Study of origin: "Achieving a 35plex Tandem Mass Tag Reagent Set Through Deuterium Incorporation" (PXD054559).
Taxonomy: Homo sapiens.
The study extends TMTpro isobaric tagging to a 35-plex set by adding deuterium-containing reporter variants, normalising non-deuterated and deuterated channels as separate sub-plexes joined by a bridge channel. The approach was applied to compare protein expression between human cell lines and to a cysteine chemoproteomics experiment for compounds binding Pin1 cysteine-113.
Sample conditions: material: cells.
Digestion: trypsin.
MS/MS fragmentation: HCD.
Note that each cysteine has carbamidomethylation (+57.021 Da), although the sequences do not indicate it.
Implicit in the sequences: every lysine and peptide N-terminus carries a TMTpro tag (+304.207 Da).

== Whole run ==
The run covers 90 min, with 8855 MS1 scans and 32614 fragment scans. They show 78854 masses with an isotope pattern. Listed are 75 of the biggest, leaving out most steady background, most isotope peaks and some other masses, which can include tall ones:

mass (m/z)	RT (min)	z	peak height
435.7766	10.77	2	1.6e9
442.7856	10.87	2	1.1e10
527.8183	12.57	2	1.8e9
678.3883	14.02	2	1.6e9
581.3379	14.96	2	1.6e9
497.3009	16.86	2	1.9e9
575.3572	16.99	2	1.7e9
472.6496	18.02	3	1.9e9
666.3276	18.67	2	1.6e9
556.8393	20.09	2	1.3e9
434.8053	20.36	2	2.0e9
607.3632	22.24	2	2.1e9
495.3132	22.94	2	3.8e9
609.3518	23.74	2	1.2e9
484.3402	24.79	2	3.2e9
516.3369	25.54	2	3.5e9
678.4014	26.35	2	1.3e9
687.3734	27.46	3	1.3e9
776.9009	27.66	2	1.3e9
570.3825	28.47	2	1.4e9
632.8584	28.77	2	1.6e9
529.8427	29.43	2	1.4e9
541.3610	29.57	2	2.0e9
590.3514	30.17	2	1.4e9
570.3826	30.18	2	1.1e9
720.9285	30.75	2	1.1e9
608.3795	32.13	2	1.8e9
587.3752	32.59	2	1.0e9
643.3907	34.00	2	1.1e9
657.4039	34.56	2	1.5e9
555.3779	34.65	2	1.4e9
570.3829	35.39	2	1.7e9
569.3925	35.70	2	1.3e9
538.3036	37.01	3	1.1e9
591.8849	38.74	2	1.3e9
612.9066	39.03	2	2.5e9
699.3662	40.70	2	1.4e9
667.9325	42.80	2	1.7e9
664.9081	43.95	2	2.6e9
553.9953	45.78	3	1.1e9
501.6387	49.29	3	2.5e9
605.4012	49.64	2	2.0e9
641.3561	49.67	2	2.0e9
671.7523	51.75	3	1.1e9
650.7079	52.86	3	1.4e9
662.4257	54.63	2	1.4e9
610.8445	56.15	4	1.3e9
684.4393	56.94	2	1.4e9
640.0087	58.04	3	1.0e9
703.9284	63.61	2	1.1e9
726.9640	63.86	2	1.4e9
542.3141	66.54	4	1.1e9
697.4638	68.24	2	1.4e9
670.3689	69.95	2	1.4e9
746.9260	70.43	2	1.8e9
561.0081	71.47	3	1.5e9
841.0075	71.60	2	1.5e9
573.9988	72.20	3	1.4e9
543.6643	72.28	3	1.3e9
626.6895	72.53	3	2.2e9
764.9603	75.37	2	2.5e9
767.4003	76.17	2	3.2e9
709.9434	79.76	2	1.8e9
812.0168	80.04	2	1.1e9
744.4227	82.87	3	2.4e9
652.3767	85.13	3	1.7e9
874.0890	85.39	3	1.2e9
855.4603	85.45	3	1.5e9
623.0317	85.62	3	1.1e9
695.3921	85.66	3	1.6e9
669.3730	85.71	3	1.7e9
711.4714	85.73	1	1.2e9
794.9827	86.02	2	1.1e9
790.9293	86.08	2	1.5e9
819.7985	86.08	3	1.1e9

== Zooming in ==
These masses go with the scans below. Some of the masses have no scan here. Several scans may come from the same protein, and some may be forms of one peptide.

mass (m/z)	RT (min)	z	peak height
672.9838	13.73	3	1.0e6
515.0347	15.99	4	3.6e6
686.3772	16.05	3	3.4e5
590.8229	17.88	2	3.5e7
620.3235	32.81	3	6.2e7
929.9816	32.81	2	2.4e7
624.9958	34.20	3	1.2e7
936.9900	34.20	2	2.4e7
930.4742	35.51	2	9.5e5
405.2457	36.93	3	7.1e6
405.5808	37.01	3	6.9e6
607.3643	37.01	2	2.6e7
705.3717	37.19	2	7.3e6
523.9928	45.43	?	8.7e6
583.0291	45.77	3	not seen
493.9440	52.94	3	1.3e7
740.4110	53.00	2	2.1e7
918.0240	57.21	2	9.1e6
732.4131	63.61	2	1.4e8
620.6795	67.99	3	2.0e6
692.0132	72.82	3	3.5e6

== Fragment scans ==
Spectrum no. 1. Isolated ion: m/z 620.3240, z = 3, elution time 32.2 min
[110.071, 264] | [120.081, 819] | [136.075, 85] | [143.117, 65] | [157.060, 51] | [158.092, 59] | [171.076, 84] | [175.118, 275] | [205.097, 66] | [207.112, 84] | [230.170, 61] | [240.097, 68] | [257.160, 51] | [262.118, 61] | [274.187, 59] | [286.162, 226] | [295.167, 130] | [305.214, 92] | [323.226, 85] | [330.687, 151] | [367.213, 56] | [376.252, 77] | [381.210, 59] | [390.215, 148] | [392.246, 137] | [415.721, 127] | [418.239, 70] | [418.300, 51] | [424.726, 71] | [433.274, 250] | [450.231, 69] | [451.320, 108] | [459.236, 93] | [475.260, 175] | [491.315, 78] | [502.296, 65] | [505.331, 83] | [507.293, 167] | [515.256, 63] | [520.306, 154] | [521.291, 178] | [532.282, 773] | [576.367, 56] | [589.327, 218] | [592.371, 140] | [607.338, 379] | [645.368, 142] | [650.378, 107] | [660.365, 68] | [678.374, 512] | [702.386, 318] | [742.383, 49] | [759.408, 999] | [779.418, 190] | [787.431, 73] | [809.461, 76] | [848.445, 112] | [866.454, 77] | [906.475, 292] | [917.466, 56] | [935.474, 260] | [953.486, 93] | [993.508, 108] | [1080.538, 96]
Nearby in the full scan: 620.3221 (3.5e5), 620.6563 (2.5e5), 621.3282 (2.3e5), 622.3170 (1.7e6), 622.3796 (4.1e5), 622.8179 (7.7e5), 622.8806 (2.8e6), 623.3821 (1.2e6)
Annotation:
y1: 175.118
y2: 274.187
y4: 418.239
y5: 475.260
y6: 532.282
y7: 645.368
y8: 702.386
y9: 759.408
y10: 906.475
y11: 993.508
y12: 1080.538
b1: 433.274
b2: 520.306
b3: 607.338
b4: 678.374
b5: 779.418
b6: 866.454
b7: 953.486
y1-NH3: 158.092
y2-NH3: 257.160
y6-NH3: 515.256
y9-NH3: 742.383
b2-H2O: 502.296
b3-H2O: 589.327
b4-H2O: 660.365
b6-H2O: 848.445
b7-H2O: 935.474
a4: 650.378
internal FG: 205.097
internal FGG: 262.118
imm(F): 120.081
tag ion: 305.214
Interpretation: QSSATSSFGGLGGGSVR
Conf.: 99%

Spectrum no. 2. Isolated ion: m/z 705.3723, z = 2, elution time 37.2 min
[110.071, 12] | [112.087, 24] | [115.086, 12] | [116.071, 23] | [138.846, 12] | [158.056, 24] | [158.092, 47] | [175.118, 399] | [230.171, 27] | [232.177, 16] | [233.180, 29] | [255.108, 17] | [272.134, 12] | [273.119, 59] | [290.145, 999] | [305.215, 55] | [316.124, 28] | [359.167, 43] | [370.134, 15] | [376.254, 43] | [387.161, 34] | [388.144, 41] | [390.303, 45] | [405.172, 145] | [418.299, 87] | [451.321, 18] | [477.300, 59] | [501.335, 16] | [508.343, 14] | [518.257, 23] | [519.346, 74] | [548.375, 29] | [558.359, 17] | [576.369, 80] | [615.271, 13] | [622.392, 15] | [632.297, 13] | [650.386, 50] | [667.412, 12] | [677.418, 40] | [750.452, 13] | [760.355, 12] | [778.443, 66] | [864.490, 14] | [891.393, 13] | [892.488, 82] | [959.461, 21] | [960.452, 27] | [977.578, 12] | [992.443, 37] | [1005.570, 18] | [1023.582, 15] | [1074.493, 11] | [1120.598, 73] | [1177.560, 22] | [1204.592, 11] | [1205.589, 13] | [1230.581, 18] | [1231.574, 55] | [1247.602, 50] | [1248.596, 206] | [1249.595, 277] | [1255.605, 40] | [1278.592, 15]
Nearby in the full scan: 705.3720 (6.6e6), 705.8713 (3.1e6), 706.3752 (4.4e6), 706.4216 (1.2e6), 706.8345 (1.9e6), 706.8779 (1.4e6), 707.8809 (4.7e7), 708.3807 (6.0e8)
Annotation:
y1: 175.118
y2: 290.145
y3: 405.172
y4: 518.257
y5: 632.297
y6: 760.355
y7: 891.393
y8: 992.443
b1: 418.299
b2: 519.346
b3: 650.386
b4: 778.443
b5: 892.488
b6: 1005.570
b7: 1120.598
y1-NH3: 158.092
y2-H2O: 272.134
y2-NH3: 273.119
y3-H2O: 387.161
y3-NH3: 388.144
y5-NH3: 615.271
b2-H2O: 501.335
a1: 390.303
a3: 622.392
a4: 750.452
a5: 864.490
a6: 977.578
imm(R-NH3): 112.087
tag ion: 305.215
Interpretation: LTMQNLN(deam)DR
Conf.: 80%
Runners-up: ITMQNLN(deam)DR (20%)

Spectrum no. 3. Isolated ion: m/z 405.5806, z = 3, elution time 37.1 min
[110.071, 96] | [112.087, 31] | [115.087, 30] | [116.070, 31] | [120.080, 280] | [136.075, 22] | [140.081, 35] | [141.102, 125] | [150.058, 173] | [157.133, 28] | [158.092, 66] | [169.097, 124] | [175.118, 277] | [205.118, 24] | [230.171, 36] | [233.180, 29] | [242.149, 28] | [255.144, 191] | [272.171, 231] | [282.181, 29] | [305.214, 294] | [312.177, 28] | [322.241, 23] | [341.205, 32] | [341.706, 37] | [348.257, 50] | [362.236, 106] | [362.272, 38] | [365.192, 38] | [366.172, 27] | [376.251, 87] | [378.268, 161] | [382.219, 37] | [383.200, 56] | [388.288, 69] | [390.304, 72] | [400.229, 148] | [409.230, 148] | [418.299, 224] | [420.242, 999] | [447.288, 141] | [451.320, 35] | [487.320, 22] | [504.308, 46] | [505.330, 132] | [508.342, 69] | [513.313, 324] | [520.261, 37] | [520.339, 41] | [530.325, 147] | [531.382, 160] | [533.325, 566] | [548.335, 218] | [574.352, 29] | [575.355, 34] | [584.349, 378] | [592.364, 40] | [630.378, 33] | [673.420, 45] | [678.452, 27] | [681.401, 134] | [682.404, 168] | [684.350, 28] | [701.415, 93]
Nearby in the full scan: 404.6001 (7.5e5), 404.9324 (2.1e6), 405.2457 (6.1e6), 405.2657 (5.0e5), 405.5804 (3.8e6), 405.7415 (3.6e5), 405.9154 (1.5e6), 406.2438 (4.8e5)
Annotation:
y1: 175.118
y2: 272.171
y3: 400.229
y4: 513.313
y5: 584.349
y6: 681.401
y6++: 341.205
b1: 420.242
b2: 533.325
b3: 630.378
b4: 701.415
y1-NH3: 158.092
y2-NH3: 255.144
y3-H2O: 382.219
y3-NH3: 383.200
a2: 505.330
a4: 673.420
internal PA-CO: 141.102
internal PA: 169.097
internal IQ: 242.149
internal LPA: 282.181
imm(R-NH3): 112.087
tag ion: 305.214
y6++ isotope: 341.706
y6 isotope: 682.404
Interpretation: DLPAIQPR isolated at M+1
Conf.: 99%

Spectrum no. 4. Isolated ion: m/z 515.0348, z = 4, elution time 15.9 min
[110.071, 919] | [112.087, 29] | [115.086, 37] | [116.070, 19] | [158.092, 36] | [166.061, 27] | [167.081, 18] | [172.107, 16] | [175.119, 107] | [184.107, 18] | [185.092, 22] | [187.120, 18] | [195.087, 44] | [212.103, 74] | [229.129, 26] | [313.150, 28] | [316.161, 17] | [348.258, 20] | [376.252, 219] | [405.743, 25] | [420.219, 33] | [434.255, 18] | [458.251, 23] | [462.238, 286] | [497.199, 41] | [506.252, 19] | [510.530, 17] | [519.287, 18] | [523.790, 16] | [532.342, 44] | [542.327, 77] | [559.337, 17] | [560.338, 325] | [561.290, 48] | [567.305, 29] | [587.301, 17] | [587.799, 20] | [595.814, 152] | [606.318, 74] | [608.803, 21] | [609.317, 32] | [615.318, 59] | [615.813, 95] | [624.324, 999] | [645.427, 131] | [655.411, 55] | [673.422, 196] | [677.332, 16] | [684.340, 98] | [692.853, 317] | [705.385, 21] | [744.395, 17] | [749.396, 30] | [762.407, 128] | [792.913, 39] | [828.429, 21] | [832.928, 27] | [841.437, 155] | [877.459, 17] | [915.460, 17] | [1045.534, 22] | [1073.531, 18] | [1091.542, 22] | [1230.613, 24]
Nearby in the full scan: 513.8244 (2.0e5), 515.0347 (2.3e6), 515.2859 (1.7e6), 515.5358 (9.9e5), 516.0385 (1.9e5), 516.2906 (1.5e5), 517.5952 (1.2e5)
Annotation:
y1: 175.119
y4: 420.219
y5: 519.287
y6: 606.318
y7: 705.385
y8: 762.407
y11++: 523.790
y12++: 567.305
y13++: 595.814
y14++: 624.324
y15++: 692.853
y15+++: 462.238
y16++: 749.396
y17++: 792.913
y18++: 841.437
y18+++: 561.290
b1: 376.252
b3: 560.338
b4: 673.422
b5++: 405.743
b6++: 434.255
y1-NH3: 158.092
y2-NH3: 229.129
y3-NH3: 316.161
y8-H2O: 744.395
y9-NH3++: 458.251
y13-NH3++: 587.301
y14-NH3: 1230.613
y14-H2O++: 615.318
y14-NH3++: 615.813
y15-NH3++: 684.340
y18-NH3++: 832.928
b3-H2O: 542.327
b4-H2O: 655.411
a1: 348.258
a3: 532.342
a4: 645.427
precursor-H2O++++: 510.530
internal PS-H2O: 167.081
internal PS: 185.092
internal HG: 195.087
imm(H): 110.071
imm(R-NH3): 112.087
y13-NH3++ isotope: 587.799
Interpretation: APSIHGGSGGR(me)GVSVSSAR
Conf.: 85%
Runners-up: anything else (15%)

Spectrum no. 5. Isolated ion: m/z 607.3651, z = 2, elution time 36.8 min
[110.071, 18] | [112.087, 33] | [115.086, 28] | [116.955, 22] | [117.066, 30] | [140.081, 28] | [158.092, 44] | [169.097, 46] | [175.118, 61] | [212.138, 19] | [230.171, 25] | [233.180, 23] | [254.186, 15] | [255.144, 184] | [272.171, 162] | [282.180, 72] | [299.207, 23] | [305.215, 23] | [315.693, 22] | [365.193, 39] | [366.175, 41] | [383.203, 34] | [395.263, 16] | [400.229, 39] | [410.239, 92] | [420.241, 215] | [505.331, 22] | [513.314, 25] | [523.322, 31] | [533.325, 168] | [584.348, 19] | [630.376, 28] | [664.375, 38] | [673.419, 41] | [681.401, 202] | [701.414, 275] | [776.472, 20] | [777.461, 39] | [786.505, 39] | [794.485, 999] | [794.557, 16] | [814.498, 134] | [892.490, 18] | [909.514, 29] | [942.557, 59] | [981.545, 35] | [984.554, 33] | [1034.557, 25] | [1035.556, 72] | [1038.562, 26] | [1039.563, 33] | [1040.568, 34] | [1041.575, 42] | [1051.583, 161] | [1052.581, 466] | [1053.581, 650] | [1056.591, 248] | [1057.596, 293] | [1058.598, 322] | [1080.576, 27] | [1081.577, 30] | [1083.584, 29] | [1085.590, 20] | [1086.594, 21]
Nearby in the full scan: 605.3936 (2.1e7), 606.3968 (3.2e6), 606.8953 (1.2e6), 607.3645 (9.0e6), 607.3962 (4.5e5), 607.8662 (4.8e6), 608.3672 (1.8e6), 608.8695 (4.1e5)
Annotation:
y1: 175.118
y2: 272.171
y3: 400.229
y4: 513.314
y5: 584.348
y6: 681.401
y7: 794.485
b1: 420.241
b2: 533.325
b3: 630.376
b4: 701.414
b5: 814.498
b6: 942.557
y1-NH3: 158.092
y2-NH3: 255.144
y3-NH3: 383.203
y6-NH3: 664.375
y7-NH3: 777.461
a2: 505.331
a4: 673.419
a5: 786.505
internal PA: 169.097
internal LPA: 282.180
internal LPAI: 395.263
internal PAIQ: 410.239
imm(R-NH3): 112.087
tag ion: 305.215
Interpretation: DLPAIQPR
Conf.: 99%

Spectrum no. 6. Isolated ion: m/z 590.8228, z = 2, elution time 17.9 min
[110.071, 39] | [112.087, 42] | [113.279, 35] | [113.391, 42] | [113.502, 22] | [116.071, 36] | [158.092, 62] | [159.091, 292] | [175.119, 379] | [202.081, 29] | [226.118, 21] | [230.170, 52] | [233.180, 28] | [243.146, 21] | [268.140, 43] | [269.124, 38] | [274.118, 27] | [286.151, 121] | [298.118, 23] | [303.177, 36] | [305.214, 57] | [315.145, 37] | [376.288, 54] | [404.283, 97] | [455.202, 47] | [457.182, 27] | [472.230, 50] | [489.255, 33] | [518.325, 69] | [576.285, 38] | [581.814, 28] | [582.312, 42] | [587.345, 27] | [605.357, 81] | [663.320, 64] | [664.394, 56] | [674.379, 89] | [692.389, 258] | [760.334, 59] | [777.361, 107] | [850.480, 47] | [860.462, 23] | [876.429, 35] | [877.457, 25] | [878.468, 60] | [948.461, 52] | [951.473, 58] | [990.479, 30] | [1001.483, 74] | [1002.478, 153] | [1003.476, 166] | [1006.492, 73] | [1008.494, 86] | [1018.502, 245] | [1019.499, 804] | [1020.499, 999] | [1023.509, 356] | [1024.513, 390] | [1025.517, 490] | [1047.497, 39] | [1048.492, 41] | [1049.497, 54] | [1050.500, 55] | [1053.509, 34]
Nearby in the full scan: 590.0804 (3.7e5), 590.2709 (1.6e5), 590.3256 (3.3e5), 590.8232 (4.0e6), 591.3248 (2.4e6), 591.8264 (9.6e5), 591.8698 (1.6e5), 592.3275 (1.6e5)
Annotation:
y1: 175.119
y2: 303.177
y3: 489.255
y4: 576.285
y5: 663.320
y6: 777.361
b1: 404.283
b2: 518.325
b3: 605.357
b4: 692.389
b5: 878.468
y1-NH3: 158.092
y2-NH3: 286.151
y3-NH3: 472.230
y6-NH3: 760.334
b3-H2O: 587.345
b4-H2O: 674.379
b5-H2O: 860.462
a1: 376.288
a4: 664.394
precursor-H2O++: 581.814
precursor-NH3++: 582.312
imm(R-NH3): 112.087
imm(W): 159.091
tag ion: 305.214
Interpretation: VNSSWQR
Conf.: 99%

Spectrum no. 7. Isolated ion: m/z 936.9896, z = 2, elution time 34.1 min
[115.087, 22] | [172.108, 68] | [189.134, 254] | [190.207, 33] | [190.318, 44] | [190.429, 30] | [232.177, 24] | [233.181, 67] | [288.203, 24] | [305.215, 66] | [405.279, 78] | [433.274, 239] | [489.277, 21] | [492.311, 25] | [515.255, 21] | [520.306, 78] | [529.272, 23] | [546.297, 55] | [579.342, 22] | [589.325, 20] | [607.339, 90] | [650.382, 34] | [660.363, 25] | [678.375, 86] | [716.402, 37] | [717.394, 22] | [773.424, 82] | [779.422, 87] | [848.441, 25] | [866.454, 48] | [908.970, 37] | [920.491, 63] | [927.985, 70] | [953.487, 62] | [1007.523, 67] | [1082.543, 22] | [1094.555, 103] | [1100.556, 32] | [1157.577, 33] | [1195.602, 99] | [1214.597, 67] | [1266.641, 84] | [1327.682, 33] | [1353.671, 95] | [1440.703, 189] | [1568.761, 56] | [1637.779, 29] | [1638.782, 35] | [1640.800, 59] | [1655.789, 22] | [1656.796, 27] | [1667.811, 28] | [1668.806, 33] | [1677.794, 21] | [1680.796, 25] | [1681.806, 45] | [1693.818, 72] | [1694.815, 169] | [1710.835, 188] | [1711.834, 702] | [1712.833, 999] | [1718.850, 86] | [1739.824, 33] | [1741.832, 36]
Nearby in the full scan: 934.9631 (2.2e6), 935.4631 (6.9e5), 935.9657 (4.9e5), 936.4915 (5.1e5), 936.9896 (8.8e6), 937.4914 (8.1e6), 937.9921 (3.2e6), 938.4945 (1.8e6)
Against scan 1, the neutral mass is about 14.01 Da heavier. Shared peaks include that scan's b1, b2, b3, b4, b5, b6 and b7. Shifted by that mass: that scan's y1 to 189.134, y2 to 288.203, y5 to 489.277, y6 to 546.297, y8 to 716.402.
Annotation:
y1: 189.134
y2: 288.203
y5: 489.277
y6: 546.297
y8: 716.402
y9: 773.424
y10: 920.491
y11: 1007.523
y12: 1094.555
y13: 1195.602
y14: 1266.641
y15: 1353.671
y16: 1440.703
b1: 433.274
b2: 520.306
b3: 607.339
b4: 678.375
b5: 779.422
b6: 866.454
b7: 953.487
b8: 1100.556
b9: 1157.577
b10: 1214.597
b11: 1327.682
y1-NH3: 172.108
y6-NH3: 529.272
b3-H2O: 589.325
b4-H2O: 660.363
b6-H2O: 848.441
b8-H2O: 1082.543
b15-NH3: 1568.761
b16-NH3: 1667.811
a1: 405.279
a2: 492.311
a3: 579.342
a4: 650.382
precursor-H2O++: 927.985
tag ion: 305.215
b16-NH3 isotope: 1668.806
Interpretation: QSSATSSFGGLGGGSVR(me)
Conf.: 90%

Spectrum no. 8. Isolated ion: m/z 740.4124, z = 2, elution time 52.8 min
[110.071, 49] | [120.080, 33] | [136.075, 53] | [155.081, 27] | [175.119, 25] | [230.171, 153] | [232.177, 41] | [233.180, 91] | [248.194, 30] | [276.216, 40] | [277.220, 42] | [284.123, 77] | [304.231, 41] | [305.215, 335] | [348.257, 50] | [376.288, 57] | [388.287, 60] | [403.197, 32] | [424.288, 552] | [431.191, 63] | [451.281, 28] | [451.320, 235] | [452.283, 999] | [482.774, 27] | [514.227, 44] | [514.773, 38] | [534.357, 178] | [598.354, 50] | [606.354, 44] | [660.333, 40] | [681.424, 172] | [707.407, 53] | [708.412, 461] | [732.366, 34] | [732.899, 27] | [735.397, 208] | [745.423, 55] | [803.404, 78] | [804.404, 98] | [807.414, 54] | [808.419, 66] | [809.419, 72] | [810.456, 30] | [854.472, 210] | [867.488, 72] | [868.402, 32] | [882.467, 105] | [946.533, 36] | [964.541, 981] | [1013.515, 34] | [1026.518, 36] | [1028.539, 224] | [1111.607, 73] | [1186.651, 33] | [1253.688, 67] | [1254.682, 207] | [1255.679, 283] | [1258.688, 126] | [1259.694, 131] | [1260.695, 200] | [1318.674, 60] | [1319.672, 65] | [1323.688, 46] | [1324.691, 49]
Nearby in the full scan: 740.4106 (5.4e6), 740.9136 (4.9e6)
Annotation:
y1: 451.320
y2: 598.354
y3: 745.423
y6: 1028.539
y6++: 514.773
b1: 452.283
b3: 606.354
b4: 735.397
b5: 882.467
y2-CH4SO: 534.357
y3-CH4SO: 681.424
y5-CH4SO: 867.488
y6-CH4SO: 964.541
y6-CH4SO++: 482.774
a1: 424.288
a4: 707.407
a5: 854.472
precursor-CH4SO++: 708.412
internal PGE: 284.123
internal PGEF: 431.191
imm(F): 120.080
tag ion: 305.215
Interpretation: FPGEFM(ox)K
Conf.: 99%

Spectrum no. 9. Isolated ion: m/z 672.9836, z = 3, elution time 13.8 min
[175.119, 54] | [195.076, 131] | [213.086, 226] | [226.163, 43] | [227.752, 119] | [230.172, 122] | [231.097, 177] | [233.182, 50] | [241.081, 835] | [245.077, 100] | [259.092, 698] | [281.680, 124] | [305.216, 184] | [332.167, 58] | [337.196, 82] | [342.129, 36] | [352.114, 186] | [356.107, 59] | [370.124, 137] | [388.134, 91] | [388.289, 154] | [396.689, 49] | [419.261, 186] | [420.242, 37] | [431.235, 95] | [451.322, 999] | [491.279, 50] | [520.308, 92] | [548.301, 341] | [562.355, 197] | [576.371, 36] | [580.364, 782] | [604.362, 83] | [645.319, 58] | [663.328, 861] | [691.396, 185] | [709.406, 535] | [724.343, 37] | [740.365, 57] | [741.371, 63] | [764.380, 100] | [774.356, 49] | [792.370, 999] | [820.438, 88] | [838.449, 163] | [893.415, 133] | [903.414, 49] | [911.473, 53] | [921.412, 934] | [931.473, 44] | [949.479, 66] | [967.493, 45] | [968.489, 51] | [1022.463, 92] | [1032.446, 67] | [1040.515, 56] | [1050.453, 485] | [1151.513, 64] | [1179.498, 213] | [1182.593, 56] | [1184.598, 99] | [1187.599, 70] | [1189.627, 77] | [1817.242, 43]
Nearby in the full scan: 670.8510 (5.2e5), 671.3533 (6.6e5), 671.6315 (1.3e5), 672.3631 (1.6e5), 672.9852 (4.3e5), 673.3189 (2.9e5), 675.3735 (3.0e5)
Annotation:
y1: 451.322
y1++: 226.163
y2: 580.364
y3: 709.406
y4: 838.449
y5: 967.493
b1: 419.261
b2: 548.301
b3: 663.328
b4: 792.370
b5: 921.412
b6: 1050.453
b7: 1179.498
y2-H2O: 562.355
y2-H2O++: 281.680
y3-H2O: 691.396
y4-H2O: 820.438
y5-H2O: 949.479
b3-H2O: 645.319
b4-H2O: 774.356
b6-H2O: 1032.446
a2: 520.308
a4: 764.380
a5: 893.415
a6: 1022.463
internal EE-CO: 231.097
internal EE-H2O: 241.081
internal ED: 245.077
internal EE: 259.092
internal EEE-H2O: 370.124
internal EEE: 388.134
tag ion: 305.216
y5 isotope: 968.489
Interpretation: NEDEEEEEEEK
Conf.: 99%

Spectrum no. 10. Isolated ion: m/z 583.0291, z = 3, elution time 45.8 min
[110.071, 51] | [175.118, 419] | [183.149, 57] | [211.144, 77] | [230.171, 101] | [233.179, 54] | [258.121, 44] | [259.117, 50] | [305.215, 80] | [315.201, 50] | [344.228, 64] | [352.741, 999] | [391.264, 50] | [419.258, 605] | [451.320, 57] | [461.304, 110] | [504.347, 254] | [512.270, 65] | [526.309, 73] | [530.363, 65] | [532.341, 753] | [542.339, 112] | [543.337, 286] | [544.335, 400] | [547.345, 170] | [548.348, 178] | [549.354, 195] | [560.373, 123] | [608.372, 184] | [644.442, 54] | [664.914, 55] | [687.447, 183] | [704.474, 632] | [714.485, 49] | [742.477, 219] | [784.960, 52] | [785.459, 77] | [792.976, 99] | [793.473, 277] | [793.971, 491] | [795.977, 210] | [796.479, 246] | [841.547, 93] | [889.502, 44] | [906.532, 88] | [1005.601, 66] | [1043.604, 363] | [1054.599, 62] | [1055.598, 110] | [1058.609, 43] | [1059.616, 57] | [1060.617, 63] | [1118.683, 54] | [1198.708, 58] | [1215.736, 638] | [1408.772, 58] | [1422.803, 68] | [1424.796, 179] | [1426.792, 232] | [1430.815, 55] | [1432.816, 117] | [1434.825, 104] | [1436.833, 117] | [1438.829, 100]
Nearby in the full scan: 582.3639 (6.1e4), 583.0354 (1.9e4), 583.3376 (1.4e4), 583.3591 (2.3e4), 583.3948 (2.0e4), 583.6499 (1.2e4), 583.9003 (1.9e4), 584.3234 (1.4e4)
Annotation:
y1: 175.118
y3: 704.474
y3++: 352.741
y5: 906.532
y6: 1005.601
y7: 1118.683
y8: 1215.736
y8++: 608.372
y9++: 664.914
b1: 419.258
b2: 532.341
b4: 742.477
b5: 841.547
b7: 1043.604
y3-NH3: 687.447
y3-NH3++: 344.228
y5-NH3: 889.502
y8-NH3: 1198.708
a1: 391.264
a2: 504.347
a4: 714.485
internal IP-CO: 183.149
internal IP: 211.144
internal PLVSD: 512.270
internal PK: 530.363
tag ion: 305.215
Interpretation: NIPLVSDPKR
Conf.: 99%

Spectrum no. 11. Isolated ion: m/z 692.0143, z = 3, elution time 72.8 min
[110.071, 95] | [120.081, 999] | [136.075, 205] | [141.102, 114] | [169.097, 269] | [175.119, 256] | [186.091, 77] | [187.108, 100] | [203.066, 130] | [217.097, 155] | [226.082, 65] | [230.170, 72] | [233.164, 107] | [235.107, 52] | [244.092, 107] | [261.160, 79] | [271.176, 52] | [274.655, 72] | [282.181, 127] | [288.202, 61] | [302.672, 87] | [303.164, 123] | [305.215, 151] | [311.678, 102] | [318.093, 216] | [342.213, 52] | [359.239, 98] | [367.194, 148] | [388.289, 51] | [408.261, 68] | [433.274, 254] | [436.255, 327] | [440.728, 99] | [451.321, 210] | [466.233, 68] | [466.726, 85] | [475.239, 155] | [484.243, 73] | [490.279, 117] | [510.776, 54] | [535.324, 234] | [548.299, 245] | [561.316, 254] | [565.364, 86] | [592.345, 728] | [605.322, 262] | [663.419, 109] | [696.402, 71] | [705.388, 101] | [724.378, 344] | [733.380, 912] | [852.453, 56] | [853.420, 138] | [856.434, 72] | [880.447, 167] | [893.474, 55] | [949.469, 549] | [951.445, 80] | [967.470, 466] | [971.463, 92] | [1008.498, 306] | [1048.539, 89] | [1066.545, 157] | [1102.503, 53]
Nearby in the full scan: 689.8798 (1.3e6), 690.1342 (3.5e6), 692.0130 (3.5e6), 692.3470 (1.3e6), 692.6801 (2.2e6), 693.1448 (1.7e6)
Annotation:
y1: 175.119
y2: 288.202
y3: 359.239
y4: 490.279
y5: 561.316
y6: 724.378
y7: 853.420
y8: 967.470
y8++: 484.243
y9: 1066.545
b1: 436.255
b2: 535.324
b3: 592.345
b6: 893.474
b7: 1008.498
y2-NH3: 271.176
y3-NH3: 342.213
a1: 408.261
internal VS-H2O: 169.097
internal VS: 187.108
internal SD: 203.066
internal NE-H2O: 226.082
internal YA: 235.107
internal NE: 244.092
internal SDD: 318.093
imm(Y): 136.075
tag ion: 305.215
Interpretation: MVGVSDDVNEYAMALR
Conf.: 99%

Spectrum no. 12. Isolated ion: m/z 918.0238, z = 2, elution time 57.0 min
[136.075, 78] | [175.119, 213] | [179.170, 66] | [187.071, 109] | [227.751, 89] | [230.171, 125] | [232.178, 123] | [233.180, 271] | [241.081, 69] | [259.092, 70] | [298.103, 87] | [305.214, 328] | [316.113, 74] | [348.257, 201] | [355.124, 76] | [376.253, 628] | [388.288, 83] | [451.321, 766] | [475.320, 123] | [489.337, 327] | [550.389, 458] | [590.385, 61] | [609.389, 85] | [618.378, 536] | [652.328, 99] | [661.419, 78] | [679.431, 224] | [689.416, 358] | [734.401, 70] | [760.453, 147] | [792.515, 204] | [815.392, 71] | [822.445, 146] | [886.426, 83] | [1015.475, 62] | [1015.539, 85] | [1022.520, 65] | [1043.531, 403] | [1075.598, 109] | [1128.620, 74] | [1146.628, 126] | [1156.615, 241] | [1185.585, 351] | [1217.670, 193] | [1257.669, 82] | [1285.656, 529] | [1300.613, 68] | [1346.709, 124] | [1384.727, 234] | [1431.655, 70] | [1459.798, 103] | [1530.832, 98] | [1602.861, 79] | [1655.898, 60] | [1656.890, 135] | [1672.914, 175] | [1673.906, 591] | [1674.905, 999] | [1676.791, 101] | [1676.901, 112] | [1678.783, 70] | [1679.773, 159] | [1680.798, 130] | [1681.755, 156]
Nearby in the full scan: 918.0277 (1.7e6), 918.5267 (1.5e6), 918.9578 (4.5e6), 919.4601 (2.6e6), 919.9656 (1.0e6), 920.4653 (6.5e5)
Annotation:
y1: 451.321
y2: 550.389
y3: 679.431
y4: 792.515
y7: 1075.598
y8: 1146.628
y9: 1217.670
y10: 1346.709
y11: 1459.798
b1: 376.253
b2: 489.337
b3: 618.378
b4: 689.416
b5: 760.453
b8: 1043.531
b9: 1156.615
b10: 1285.656
b11: 1384.727
y3-H2O: 661.419
y8-H2O: 1128.620
a1: 348.257
a3: 590.385
a8: 1015.539
a10: 1257.669
internal GE: 187.071
internal AN(-nh3)GE: 355.124
tag ion: 305.214
Interpretation: ALEAAN(-nh3)GELEVK
Conf.: 70%
Runners-up: anything else (30%)

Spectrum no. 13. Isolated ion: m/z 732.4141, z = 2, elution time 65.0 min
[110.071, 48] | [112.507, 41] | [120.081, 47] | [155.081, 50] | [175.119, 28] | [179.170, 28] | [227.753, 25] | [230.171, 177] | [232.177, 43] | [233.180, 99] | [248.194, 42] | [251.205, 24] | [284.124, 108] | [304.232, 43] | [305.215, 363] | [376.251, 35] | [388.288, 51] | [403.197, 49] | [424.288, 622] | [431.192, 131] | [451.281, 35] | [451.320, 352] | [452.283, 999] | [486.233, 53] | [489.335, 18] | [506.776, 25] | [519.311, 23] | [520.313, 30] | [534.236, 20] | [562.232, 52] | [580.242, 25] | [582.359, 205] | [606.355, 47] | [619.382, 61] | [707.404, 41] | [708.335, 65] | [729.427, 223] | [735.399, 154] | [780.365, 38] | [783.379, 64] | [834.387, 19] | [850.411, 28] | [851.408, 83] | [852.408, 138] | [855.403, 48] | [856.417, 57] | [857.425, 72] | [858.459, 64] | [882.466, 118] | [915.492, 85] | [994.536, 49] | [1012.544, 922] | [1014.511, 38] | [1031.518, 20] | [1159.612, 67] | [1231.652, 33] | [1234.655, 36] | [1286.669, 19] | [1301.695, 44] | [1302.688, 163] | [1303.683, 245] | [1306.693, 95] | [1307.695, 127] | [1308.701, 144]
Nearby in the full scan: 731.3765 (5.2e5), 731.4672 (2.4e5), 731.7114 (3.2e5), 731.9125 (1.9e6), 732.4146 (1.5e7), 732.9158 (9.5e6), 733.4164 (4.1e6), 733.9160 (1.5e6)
Relative to scan 8, the neutral mass is about 16.00 Da lighter. The peaks in common include that scan's b1, b3, b4, b5 and y1. Moved by the same mass, divided by the ion's charge: that scan's y2 to 582.359, y3 to 729.427, y6 to 1012.544, y6++ to 506.776.
Annotation:
y1: 451.320
y2: 582.359
y3: 729.427
y5: 915.492
y6: 1012.544
y6++: 506.776
b1: 452.283
b3: 606.355
b4: 735.399
b5: 882.466
y6-H2O: 994.536
a1: 424.288
a4: 707.404
internal PG: 155.081
internal PGE: 284.124
internal PGEF: 431.192
internal PGEFM: 562.232
imm(F): 120.081
tag ion: 305.215
Interpretation: FPGEFMK
Conf.: 99%

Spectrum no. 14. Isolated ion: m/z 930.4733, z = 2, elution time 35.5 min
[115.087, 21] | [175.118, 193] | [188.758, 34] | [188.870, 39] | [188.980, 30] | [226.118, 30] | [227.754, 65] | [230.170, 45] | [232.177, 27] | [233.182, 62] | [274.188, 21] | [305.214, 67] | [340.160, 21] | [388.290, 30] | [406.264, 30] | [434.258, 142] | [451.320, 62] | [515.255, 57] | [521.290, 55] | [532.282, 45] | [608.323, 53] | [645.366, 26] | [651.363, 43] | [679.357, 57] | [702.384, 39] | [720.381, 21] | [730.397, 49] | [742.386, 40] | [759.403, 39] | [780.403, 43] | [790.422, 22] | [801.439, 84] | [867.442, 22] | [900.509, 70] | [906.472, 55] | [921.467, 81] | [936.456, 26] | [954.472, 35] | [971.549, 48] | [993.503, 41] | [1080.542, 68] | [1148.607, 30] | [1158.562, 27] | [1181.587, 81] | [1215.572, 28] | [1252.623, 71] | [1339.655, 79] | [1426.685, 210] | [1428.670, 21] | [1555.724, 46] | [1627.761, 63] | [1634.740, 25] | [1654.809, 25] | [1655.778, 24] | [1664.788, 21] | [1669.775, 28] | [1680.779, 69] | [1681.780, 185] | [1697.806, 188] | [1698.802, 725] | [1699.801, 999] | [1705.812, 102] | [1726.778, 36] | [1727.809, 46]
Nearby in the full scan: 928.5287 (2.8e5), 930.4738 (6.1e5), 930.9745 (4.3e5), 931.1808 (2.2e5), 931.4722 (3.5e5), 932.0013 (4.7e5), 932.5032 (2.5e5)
Relative to scan 1, this peptide measures about 0.98 Da heavier. Shared peaks include that scan's y2, y6, y7, y8, y9, y10, y11 and y12. Shifted by that mass: scan 1's b1 to 434.258, b2 to 521.290, b3 to 608.323, b4 to 679.357, b5 to 780.403.
Annotation:
y1: 175.118
y2: 274.188
y6: 532.282
y7: 645.366
y8: 702.384
y9: 759.403
y10: 906.472
y11: 993.503
y12: 1080.542
y13: 1181.587
y14: 1252.623
y15: 1339.655
y16: 1426.685
b1: 434.258
b2: 521.290
b3: 608.323
b4: 679.357
b5: 780.403
b6: 867.442
b7: 954.472
b9: 1158.562
b10: 1215.572
y6-NH3: 515.255
y9-NH3: 742.386
b7-H2O: 936.456
a1: 406.264
a4: 651.363
precursor-H2O++: 921.467
tag ion: 305.214
Interpretation: Q(deam)SSATSSFGGLGGGSVR
Conf.: 99%

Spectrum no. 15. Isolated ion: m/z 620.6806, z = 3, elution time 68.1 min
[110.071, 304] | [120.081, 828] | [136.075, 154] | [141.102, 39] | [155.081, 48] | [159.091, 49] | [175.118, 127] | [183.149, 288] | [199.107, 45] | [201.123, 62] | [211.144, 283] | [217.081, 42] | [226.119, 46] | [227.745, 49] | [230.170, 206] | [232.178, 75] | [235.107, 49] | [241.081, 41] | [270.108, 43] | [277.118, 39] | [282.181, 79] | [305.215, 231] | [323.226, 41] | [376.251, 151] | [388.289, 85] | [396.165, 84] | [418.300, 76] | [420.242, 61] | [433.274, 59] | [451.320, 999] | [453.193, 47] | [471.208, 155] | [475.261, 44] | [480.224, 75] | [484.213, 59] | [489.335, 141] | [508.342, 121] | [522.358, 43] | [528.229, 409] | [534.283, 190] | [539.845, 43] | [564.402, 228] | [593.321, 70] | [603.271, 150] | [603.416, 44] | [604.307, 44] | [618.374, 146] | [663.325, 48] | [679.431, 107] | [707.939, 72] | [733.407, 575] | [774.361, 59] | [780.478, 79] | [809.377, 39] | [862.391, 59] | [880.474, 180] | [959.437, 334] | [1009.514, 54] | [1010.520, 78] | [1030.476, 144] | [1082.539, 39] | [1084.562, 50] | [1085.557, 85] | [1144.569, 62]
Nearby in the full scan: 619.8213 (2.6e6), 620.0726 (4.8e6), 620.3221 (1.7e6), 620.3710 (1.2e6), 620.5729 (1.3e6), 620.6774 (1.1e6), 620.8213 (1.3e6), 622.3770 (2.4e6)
Annotation:
y1: 451.320
y2: 564.402
y3: 679.431
y4: 780.478
b1: 376.251
b2: 489.335
b3: 618.374
b4: 733.407
b5: 880.474
b6: 1009.514
imm(F): 120.081
tag ion: 305.215
Interpretation: ALEDFEATDLK
Conf.: 99%

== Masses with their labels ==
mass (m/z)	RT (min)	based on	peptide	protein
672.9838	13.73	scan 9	NEDEEEEEEEK	SUPT16H
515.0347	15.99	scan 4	APSIHGGSGGR(me)GVSVSSAR	KRT19 (or a close relative)
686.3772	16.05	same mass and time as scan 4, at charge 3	APSIHGGSGGR(me)GVSVSSAR	KRT19 (or a close relative)
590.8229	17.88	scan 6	VNSSWQR	PLPBP
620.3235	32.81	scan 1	QSSATSSFGGLGGGSVR	KRT19 (or a close relative)
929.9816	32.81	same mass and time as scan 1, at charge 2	QSSATSSFGGLGGGSVR	KRT19 (or a close relative)
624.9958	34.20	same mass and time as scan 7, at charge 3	QSSATSSFGGLGGGSVR(me)	KRT19 (or a close relative)
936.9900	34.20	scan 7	QSSATSSFGGLGGGSVR(me)	KRT19 (or a close relative)
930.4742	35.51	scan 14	Q(deam)SSATSSFGGLGGGSVR	KRT19 (or a close relative)
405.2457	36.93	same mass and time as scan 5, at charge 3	DLPAIQPR	PLPBP
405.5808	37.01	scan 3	DLPAIQPR isolated at M+1	PLPBP
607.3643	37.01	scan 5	DLPAIQPR	PLPBP
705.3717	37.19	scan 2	LTMQNLN(deam)DR (I or L uncertain)	KRT19 (or a close relative)
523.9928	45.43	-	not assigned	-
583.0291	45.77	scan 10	NIPLVSDPKR	PRDX1
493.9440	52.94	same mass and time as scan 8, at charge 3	FPGEFM(ox)K	SUPT16H
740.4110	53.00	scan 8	FPGEFM(ox)K	SUPT16H
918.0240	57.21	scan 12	ALEAAN(-nh3)GELEVK (uncertain)	KRT19 (or a close relative), if the peptide is right
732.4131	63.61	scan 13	FPGEFMK	SUPT16H
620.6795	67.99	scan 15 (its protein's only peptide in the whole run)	ALEDFEATDLK	ZNF318 (rests on one peptide)
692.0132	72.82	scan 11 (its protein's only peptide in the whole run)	MVGVSDDVNEYAMALR	RNF123 (rests on one peptide)

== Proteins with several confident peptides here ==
- Scans 1, 2, 4, 7 and 14: 3 peptides of Keratin, type I cytoskeletal 19 (KRT19, P08727). These scans cover residues 8-24, 33-51 and 82-90 of its 400 residues. 1 of the peptides could also come from a close relative. Scan 12 may belong here too.
- Scans 3, 5 and 6: 2 peptides of Pyridoxal phosphate homeostasis protein (PLPBP, O94903). These scans cover residues 34-41 and 126-132 of its 275 residues.
- Scans 8, 9 and 13: 2 peptides of FACT complex subunit SPT16 (SUPT16H, Q9Y5B9). These scans cover residues 142-148 and 434-444 of its 1047 residues.